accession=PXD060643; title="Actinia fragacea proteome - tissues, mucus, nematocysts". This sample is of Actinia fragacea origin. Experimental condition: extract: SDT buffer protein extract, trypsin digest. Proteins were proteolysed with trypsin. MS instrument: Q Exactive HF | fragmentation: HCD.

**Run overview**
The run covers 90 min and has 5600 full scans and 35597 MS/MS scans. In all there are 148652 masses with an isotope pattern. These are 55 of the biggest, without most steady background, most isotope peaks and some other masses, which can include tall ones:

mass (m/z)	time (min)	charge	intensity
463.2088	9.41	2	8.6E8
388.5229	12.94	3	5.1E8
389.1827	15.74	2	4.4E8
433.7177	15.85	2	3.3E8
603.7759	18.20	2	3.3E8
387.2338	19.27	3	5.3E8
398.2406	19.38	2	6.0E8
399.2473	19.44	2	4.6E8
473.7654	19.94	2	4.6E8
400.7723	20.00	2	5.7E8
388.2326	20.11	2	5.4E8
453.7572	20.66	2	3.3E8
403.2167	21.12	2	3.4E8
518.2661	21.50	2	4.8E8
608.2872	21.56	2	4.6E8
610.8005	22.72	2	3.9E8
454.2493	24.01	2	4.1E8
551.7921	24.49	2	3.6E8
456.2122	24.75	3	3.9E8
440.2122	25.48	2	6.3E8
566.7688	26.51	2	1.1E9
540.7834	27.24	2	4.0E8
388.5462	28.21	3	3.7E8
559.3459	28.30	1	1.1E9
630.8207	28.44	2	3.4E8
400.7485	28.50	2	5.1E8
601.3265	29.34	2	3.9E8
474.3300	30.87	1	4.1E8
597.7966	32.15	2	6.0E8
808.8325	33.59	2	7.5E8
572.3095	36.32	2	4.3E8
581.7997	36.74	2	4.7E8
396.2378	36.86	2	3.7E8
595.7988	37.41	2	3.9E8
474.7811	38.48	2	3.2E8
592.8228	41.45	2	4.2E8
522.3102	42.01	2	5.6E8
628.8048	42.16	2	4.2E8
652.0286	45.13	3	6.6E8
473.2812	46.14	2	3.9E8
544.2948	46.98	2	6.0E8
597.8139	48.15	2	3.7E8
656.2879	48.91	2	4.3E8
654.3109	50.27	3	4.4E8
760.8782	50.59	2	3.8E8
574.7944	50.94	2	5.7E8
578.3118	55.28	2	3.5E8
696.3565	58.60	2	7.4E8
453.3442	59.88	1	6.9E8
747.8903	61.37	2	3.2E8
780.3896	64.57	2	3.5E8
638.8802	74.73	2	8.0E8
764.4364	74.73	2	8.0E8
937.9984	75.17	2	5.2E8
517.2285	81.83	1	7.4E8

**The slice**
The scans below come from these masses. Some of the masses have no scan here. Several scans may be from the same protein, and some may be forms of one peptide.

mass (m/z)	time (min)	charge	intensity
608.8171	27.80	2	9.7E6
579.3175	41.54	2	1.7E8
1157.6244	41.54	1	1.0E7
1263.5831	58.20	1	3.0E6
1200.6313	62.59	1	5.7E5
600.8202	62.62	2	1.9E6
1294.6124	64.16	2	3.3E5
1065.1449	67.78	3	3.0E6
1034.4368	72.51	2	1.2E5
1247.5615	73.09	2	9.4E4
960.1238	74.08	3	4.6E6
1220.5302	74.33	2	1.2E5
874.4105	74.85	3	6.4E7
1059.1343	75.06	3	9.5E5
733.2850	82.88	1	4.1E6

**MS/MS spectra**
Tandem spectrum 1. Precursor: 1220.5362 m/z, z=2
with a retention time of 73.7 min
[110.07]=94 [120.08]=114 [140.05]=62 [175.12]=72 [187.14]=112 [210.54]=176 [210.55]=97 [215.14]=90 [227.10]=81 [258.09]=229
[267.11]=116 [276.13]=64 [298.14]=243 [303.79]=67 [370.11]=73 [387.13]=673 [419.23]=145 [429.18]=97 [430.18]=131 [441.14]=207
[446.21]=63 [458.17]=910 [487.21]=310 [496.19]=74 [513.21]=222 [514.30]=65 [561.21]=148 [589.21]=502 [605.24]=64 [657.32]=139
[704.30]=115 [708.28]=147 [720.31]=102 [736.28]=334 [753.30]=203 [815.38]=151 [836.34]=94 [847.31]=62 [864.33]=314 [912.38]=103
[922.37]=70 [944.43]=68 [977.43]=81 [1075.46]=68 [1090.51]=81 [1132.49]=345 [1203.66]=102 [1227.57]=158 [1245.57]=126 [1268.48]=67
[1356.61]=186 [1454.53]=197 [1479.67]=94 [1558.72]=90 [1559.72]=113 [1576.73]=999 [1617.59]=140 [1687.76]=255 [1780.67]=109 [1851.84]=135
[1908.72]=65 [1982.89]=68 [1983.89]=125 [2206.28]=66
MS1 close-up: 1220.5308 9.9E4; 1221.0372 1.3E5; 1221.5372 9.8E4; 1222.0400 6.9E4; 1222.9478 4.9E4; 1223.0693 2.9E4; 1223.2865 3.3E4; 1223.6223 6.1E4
Shortlist:
- C(cam)PEAMFQPSFLGMESAGIHETT (very strong)
Source protein: a variant or close relative of Actin, cytoplasmic-like (LOC116301916, A0A6P8IJM9, Actinia tenebrosa)
Annotated peaks:
  110.07 imm H
  120.08 imm F
  227.10 int. PE
  258.09 b2+
  267.11 int. HE
  276.13 int. FQ
  298.14 int. PEA
  387.13 b3+
  429.18 int. PEAM
  430.18 a4+
  458.17 b4+
  487.21 y4+
  561.21 a5+
  589.21 b5+
  657.32 y6+
  704.30 int. PEAMFQ
  708.28 a6+
  736.28 b6+
  815.38 y8+
  836.34 a7+
  847.31 b7-NH3+
  864.33 b7+
  944.43 y9+
  1075.46 y10+
  1132.49 y11+
  1227.57 y12-H2O+
  1245.57 y12+
  1479.67 y14+
  1558.72 y15-H2O+
  1559.72 y15-H2O+ M+1
  1576.73 y15+
  1687.76 y16-NH3+
  1851.84 y17+
  1982.89 y18+
  1983.89 y18+ M+1

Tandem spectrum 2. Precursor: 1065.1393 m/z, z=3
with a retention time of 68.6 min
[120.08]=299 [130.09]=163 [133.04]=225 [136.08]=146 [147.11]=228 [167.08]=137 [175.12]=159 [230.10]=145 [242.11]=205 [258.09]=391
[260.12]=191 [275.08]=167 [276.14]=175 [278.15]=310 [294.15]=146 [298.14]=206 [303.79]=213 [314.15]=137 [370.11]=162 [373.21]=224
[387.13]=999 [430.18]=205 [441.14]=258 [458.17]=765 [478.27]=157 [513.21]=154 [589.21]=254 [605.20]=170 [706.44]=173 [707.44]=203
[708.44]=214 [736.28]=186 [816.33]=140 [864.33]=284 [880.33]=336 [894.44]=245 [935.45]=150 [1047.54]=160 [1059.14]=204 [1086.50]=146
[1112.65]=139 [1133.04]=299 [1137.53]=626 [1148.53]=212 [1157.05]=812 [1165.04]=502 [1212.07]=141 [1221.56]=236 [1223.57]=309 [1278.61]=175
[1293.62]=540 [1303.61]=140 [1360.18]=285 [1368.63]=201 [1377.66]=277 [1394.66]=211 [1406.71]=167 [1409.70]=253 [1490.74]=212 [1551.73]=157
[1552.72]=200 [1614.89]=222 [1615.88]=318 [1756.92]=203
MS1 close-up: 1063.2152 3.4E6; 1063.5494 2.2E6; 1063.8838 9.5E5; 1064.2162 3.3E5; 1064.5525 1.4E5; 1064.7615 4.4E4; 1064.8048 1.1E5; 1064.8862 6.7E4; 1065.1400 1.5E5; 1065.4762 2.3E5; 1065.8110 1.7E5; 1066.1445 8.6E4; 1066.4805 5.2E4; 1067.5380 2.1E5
Relative to scan 1, this peptide measures about 753.34 Da heavier. The peaks in common include scan 1's b2+, b3+, b4+, b5+ and b6+.
Shortlist:
- C(cam)PEAMFQ(deam)PSFLGM(ox)ESAGIHETTYNSIMK (moderate)
- C(cam)PEAMFQ(deam)P(ox)SFLGMESAGIHETTYNSIMK (very weak)
Source protein: a variant or close relative of Actin, cytoplasmic-like (LOC116301916, A0A6P8IJM9, Actinia tenebrosa), if the peptide is right
Annotated peaks (first sequence):
  120.08 imm F
  130.09 y1-NH3+
  133.04 a1+
  136.08 imm Y
  147.11 y1+
  230.10 a2+
  258.09 b2+
  278.15 y2+
  298.14 int. PEA
  387.13 b3+
  430.18 a4+
  458.17 b4+
  478.27 y4+
  589.21 b5+
  736.28 b6+
  1059.14 parent-H2O+++
  1086.50 y9+
  1133.04 y21-CH4SO++
  1165.04 y21++
  1223.57 y10+
  1368.63 y24++
  1551.73 y14+

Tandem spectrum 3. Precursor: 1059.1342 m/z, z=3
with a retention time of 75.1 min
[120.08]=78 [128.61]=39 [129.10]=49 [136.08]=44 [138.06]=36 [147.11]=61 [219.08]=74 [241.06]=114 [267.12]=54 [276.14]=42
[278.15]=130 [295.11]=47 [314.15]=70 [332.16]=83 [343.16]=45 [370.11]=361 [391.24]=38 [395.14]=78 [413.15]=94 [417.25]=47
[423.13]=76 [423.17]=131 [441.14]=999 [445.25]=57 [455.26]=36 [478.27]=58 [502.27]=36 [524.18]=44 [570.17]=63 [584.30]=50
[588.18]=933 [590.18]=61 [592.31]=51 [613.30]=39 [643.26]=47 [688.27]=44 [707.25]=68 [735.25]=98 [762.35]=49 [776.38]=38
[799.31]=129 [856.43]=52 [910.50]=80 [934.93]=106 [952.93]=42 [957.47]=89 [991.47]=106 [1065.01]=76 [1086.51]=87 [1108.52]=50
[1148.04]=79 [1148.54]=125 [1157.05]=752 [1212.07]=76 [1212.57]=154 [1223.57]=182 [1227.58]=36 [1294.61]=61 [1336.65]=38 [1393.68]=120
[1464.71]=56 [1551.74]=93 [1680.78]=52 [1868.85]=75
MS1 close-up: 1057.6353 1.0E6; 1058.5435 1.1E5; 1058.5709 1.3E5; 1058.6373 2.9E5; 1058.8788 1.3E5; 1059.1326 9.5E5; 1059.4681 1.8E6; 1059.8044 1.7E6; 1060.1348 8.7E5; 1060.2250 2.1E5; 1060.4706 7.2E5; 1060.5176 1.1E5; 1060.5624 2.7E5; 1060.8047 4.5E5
Shortlist:
- C(pyrocam)PEAM(ox)FQPSFLGMESAGIHETTYNSIMK (moderate)
Source protein: a variant or close relative of Actin, cytoplasmic-like (LOC116301916, A0A6P8IJM9, Actinia tenebrosa), if the peptide is right
Annotated peaks:
  120.08 imm F
  129.10 y1-H2O+
  136.08 imm Y
  147.11 y1+
  219.08 int. AM(ox)
  241.06 b2+
  267.12 int. M(ox)F-CO
  276.14 int. FQ
  278.15 y2+
  295.11 int. M(ox)F
  314.15 int. PSF-H2O
  332.16 int. PSF
  370.11 b3+
  391.24 y3+
  413.15 a4+
  423.13 b4-H2O+
  423.17 int. M(ox)FQ
  441.14 b4+
  445.25 int. PSFL
  478.27 y4+
  502.27 int. PSFLG
  524.18 b5-CH4SO+
  570.17 b5-H2O+
  588.18 b5+
  592.31 y5+
  707.25 a6+
  735.25 b6+
  776.38 y14++
  799.31 b7-CH4SO+
  856.43 y7+
  934.93 y17++
  957.47 y8+
  991.47 y18++
  1065.01 y19++
  1086.51 y9+
  1108.52 y20++
  1148.04 y21-H2O++
  1148.54 y21-NH3++
  1157.05 y21++
  1212.07 y22-H2O++
  1212.57 y22-NH3++
  1223.57 y10+
  1294.61 y23++
  1336.65 y11+
  1393.68 y12+
  1464.71 y13+
  1551.74 y14+
  1680.78 y15+
  1868.85 y17+

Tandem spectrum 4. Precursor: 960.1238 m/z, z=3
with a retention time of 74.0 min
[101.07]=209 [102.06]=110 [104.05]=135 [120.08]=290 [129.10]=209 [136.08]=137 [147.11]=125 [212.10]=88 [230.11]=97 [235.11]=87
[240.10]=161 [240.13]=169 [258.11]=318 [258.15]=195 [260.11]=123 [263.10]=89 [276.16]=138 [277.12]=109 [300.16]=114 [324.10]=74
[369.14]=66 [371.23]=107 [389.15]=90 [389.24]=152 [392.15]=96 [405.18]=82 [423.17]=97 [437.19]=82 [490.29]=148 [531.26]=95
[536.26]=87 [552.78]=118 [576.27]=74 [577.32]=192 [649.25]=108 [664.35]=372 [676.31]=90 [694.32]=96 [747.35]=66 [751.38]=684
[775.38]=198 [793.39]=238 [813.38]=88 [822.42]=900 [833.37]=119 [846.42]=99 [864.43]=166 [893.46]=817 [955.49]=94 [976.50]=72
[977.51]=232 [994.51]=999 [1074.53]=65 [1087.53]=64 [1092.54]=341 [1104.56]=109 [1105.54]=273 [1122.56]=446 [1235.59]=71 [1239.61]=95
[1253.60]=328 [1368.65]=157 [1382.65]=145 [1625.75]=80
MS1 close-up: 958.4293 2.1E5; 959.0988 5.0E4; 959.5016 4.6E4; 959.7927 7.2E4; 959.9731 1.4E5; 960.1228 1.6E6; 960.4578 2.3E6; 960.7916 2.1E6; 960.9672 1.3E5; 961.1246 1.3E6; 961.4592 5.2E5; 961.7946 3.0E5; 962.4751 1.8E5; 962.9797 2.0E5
Shortlist: no reliable match

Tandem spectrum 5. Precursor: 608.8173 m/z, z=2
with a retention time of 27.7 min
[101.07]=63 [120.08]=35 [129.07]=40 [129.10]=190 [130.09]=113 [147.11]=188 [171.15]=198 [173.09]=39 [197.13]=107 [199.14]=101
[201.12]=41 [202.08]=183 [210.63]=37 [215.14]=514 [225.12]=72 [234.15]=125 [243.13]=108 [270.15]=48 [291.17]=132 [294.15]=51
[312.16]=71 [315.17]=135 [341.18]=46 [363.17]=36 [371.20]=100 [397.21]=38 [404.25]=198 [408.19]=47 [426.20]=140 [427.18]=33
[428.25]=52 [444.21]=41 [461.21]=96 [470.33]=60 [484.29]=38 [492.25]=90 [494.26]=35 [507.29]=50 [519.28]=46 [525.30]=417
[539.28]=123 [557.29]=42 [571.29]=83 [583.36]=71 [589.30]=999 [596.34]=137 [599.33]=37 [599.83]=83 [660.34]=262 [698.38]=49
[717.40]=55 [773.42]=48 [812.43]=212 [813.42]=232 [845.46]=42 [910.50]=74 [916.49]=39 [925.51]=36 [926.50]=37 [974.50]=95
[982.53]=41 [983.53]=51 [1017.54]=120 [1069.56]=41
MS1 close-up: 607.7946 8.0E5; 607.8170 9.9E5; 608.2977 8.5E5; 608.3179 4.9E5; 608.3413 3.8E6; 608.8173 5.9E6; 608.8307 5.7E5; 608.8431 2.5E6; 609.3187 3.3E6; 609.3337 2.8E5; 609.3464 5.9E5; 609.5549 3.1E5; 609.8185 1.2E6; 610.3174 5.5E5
Shortlist: unassigned

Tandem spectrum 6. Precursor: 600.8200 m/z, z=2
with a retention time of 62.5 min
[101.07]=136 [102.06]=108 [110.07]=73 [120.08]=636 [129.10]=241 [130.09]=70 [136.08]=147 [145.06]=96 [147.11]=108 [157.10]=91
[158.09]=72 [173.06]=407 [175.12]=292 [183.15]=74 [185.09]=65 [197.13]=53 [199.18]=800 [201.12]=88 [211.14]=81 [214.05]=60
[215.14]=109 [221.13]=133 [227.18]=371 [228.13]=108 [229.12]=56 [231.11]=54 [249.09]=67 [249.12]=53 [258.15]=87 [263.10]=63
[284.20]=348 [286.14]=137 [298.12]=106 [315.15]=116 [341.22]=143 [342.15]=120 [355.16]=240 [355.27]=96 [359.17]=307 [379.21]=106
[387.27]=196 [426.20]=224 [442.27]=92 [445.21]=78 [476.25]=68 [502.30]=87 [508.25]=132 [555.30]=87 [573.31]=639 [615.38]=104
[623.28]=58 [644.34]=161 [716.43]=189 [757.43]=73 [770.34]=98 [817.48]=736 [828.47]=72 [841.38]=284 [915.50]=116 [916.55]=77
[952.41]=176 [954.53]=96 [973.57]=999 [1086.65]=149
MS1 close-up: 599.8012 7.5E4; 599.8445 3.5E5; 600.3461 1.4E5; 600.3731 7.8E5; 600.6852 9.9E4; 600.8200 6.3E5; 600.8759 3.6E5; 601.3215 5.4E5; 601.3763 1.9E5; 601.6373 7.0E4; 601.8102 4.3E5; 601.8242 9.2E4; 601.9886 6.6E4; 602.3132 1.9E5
Shortlist:
- (carb)-EISALAPPTMK (strong)
Source protein: a variant or close relative of Actin, cytoplasmic-like (LOC116301916, A0A6P8IJM9, Actinia tenebrosa)
Annotated peaks:
  102.06 imm E
  129.10 y1-H2O+
  130.09 y1-NH3+
  145.06 a1+
  147.11 y1+
  173.06 b1+
  258.15 a2+
  286.14 b2+
  355.16 b3-H2O+
  426.20 b4-H2O+
  476.25 y4+
  555.30 y5-H2O+
  573.31 y5+
  644.34 y6+
  757.43 y7+
  828.47 y8+
  915.50 y9+

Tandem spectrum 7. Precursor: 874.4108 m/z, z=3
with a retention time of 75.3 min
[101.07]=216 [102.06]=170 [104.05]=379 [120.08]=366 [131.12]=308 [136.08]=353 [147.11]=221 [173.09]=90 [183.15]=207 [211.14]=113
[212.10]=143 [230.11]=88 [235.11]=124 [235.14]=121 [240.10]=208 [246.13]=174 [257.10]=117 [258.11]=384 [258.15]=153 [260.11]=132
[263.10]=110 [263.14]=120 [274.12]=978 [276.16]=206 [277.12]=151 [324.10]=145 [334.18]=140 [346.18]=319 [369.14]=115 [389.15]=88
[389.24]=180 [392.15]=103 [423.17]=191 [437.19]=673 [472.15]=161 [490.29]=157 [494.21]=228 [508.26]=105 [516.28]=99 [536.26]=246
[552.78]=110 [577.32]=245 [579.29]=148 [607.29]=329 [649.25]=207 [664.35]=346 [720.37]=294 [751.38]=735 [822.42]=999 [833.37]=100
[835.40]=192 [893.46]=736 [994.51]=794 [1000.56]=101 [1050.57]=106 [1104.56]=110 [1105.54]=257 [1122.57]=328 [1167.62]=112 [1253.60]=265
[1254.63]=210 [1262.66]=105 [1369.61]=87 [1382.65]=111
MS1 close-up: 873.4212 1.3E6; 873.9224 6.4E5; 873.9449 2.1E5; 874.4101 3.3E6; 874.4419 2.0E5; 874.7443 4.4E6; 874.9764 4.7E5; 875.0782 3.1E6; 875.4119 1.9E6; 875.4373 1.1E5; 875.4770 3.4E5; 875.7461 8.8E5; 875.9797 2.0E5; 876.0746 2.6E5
Shortlist: unassigned

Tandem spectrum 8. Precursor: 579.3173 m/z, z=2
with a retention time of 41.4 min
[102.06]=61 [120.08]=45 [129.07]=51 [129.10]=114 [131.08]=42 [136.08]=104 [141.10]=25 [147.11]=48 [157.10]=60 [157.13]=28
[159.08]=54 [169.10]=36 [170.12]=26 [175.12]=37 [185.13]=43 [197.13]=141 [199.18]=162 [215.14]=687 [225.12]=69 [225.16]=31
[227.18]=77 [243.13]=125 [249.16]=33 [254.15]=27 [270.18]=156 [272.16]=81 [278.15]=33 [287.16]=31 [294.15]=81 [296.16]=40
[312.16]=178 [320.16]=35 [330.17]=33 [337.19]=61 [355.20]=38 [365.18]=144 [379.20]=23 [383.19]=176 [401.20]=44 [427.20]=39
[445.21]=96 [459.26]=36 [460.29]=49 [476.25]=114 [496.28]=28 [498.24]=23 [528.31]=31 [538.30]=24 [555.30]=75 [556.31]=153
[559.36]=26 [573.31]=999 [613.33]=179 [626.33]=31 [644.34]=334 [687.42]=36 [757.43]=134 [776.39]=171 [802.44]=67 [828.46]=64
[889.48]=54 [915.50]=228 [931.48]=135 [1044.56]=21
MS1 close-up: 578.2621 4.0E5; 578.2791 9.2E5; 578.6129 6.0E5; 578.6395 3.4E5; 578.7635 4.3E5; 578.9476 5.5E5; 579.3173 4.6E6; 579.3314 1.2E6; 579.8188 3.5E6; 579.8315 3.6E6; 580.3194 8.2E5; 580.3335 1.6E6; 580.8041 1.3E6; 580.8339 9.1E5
Against scan 6, this peptide measures about 43.01 Da lighter. Shared peaks include that scan's y1+, y4+, y5+, y6+, y7+, y8+ and y9+. Shifted by that mass: scan 6's b2+ to 243.13.
Shortlist:
- EISALAPPTMK (very strong)
Source protein: a variant or close relative of Actin, cytoplasmic-like (LOC116301916, A0A6P8IJM9, Actinia tenebrosa)
Annotated peaks:
  102.06 a1+
  129.10 y1-H2O+
  131.08 int. SA-CO
  141.10 int. AP-CO
  147.11 y1+
  157.13 int. AL-CO
  159.08 int. SA
  169.10 int. AP
  185.13 int. AL
  215.14 a2+
  225.12 b2-H2O+
  243.13 b2+
  254.15 int. ISA-H2O
  272.16 int. ISA
  278.15 y2+
  287.16 y5++
  296.16 int. PPT
  312.16 b3-H2O+
  330.17 b3+
  379.20 y3+
  383.19 b4-H2O+
  401.20 b4+
  427.20 int. PPTM
  476.25 y4+
  496.28 b5-H2O+
  555.30 y5-H2O+
  573.31 y5+
  626.33 y6-H2O+
  644.34 y6+
  757.43 y7+
  828.46 y8+
  915.50 y9+

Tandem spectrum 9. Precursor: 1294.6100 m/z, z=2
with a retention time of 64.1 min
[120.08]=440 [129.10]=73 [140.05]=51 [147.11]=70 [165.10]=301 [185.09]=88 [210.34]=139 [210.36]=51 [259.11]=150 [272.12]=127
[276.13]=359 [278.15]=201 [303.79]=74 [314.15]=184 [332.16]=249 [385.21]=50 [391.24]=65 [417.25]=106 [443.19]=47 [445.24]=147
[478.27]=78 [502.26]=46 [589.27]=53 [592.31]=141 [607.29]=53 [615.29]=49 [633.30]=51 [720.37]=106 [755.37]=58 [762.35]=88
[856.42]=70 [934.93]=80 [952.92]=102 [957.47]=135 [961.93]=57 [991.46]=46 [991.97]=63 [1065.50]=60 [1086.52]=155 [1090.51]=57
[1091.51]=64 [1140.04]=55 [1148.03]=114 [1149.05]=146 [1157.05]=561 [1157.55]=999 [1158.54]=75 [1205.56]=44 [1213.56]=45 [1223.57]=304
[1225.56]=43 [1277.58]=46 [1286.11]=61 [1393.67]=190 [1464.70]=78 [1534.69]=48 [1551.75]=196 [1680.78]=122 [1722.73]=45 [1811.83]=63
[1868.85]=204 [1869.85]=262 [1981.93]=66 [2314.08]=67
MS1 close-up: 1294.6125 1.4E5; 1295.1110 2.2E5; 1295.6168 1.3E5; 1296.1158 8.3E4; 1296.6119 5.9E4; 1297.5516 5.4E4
Shortlist:
- FQPSFLGMESAGIHETTYNSIMK (very strong)
Source protein: a variant or close relative of Actin, cytoplasmic-like (LOC116301916, A0A6P8IJM9, Actinia tenebrosa)
Annotated peaks:
  120.08 imm F
  129.10 y1-H2O+
  147.11 y1+
  185.09 int. PS
  259.11 b2-NH3+
  276.13 b2+
  278.15 y2+
  314.15 int. PSF-H2O
  332.16 int. PSF
  391.24 y3+
  443.19 b4-NH3+
  445.24 int. PSFL
  478.27 y4+
  502.26 int. PSFLG
  589.27 b5-H2O+
  592.31 y5+
  607.29 b5+
  633.30 int. PSFLGM
  720.37 b6+
  755.37 y6+
  856.42 y7+
  934.93 y17++
  957.47 y8+
  991.46 y18++
  991.97 y18++ M+1
  1086.52 y9+
  1090.51 b20-H2O++
  1148.03 y21-H2O++
  1157.05 y21++
  1157.55 y21++ M+1
  1205.56 y10-H2O+
  1223.57 y10+
  1286.11 parent-NH3++
  1393.67 y12+
  1464.70 y13+
  1551.75 y14+
  1680.78 y15+
  1811.83 y16+
  1868.85 y17+
  1869.85 y17+ M+1
  1981.93 y18+

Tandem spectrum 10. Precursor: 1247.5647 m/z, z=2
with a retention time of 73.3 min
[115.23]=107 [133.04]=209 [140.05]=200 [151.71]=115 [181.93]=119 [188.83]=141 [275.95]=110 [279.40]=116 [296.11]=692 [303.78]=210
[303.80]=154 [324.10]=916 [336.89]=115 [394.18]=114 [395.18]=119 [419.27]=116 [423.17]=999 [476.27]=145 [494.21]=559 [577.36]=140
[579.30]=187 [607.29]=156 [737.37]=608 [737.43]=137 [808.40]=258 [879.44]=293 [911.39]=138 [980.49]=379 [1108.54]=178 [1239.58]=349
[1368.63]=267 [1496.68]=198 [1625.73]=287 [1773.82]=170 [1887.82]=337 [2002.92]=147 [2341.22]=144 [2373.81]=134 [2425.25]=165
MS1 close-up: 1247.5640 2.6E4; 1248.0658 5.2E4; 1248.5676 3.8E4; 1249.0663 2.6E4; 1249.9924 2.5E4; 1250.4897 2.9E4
Shortlist:
- C(cam)YVALDFEQEMQTAASSSSLEK (very strong)
Source protein: a variant or close relative of Actin, cytoplasmic-like (LOC116301916, A0A6P8IJM9, Actinia tenebrosa)
Annotated peaks:
  133.04 a1+
  296.11 a2+
  324.10 b2+
  395.18 a3+
  423.17 b3+
  476.27 y4+
  494.21 b4+
  579.30 a5+
  607.29 b5+
  737.37 y7+
  808.40 y8+
  879.44 y9+
  980.49 y10+
  1108.54 y11+
  1239.58 y12+
  1368.63 y13+
  1496.68 y14+
  1625.73 y15+
  1887.82 y17+

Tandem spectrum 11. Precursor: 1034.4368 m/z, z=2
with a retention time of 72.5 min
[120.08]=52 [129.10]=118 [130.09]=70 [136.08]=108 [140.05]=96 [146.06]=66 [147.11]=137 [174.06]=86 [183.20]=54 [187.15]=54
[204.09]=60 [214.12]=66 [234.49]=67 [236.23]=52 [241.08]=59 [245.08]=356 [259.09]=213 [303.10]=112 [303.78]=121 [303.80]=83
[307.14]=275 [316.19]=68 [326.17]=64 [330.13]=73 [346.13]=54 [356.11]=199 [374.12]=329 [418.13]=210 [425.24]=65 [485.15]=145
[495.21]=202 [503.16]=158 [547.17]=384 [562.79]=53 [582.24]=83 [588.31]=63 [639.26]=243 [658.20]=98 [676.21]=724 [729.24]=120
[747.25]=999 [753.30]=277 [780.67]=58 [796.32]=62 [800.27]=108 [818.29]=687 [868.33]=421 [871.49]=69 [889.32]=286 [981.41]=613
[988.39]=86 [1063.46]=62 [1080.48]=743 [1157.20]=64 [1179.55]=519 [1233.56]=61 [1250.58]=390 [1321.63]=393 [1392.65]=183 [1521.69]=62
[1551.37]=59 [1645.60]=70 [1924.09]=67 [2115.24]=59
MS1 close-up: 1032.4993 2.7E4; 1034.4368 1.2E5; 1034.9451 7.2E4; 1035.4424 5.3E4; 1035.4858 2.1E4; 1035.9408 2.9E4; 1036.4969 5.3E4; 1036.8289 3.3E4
Shortlist:
- M(ox)EDEEPAAVVLDNGSGMC(cam)K (moderate)
- M(ox)EDEEAPAVVLDNGSGMC(cam)K (very weak)
Annotated peaks (first sequence):
  129.10 y1-H2O+
  130.09 y1-NH3+
  147.11 y1+
  241.08 int. EE-H2O
  245.08 int. ED
  259.09 int. EE
  307.14 y2+
  356.11 int. EDE-H2O
  374.12 int. EDE
  495.21 y4+
  503.16 int. EDEE
  582.24 y5+
  639.26 y6+
  729.24 b6-H2O+
  747.25 b6+
  753.30 y7+
  800.27 b7-H2O+
  818.29 b7+
  868.33 y8+
  889.32 b8+
  981.41 y9+
  988.39 b9+
  1063.46 y10-NH3+
  1080.48 y10+
  1179.55 y11+
  1233.56 y12-NH3+
  1250.58 y12+
  1321.63 y13+

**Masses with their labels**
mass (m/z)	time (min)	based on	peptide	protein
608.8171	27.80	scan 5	unknown	-
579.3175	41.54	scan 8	EISALAPPTMK	a variant or close relative of Actin, cytoplasmic-like (A0A6P8IJM9)
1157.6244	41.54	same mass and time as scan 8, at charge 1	EISALAPPTMK	a variant or close relative of Actin, cytoplasmic-like (A0A6P8IJM9)
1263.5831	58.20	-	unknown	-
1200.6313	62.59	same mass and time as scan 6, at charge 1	(carb)-EISALAPPTMK	a variant or close relative of Actin, cytoplasmic-like (A0A6P8IJM9)
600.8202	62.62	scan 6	(carb)-EISALAPPTMK	a variant or close relative of Actin, cytoplasmic-like (A0A6P8IJM9)
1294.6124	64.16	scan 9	FQPSFLGMESAGIHETTYNSIMK	a variant or close relative of Actin, cytoplasmic-like (A0A6P8IJM9)
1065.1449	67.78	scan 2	C(cam)PEAMFQ(deam)PSFLGM(ox)ESAGIHETTYNSIMK (uncertain)	a variant or close relative of Actin, cytoplasmic-like (A0A6P8IJM9), if the peptide is right
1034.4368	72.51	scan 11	M(ox)EDEEPAAVVLDNGSGMC(cam)K (uncertain)	-
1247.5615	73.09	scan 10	C(cam)YVALDFEQEMQTAASSSSLEK	a variant or close relative of Actin, cytoplasmic-like (A0A6P8IJM9)
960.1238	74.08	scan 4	unknown	-
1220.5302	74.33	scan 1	C(cam)PEAMFQPSFLGMESAGIHETT	a variant or close relative of Actin, cytoplasmic-like (A0A6P8IJM9)
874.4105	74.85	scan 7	unknown	-
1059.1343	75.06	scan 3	C(pyrocam)PEAM(ox)FQPSFLGMESAGIHETTYNSIMK (uncertain)	a variant or close relative of Actin, cytoplasmic-like (A0A6P8IJM9), if the peptide is right
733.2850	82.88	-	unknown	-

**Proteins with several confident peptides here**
- Scans 1, 6, 8, 9 and 10: 4 peptides of Actin, cytoplasmic-like (LOC116301916, A0A6P8IJM9, Actinia tenebrosa) or of its close relatives. Scans 2 and 3 may belong here too.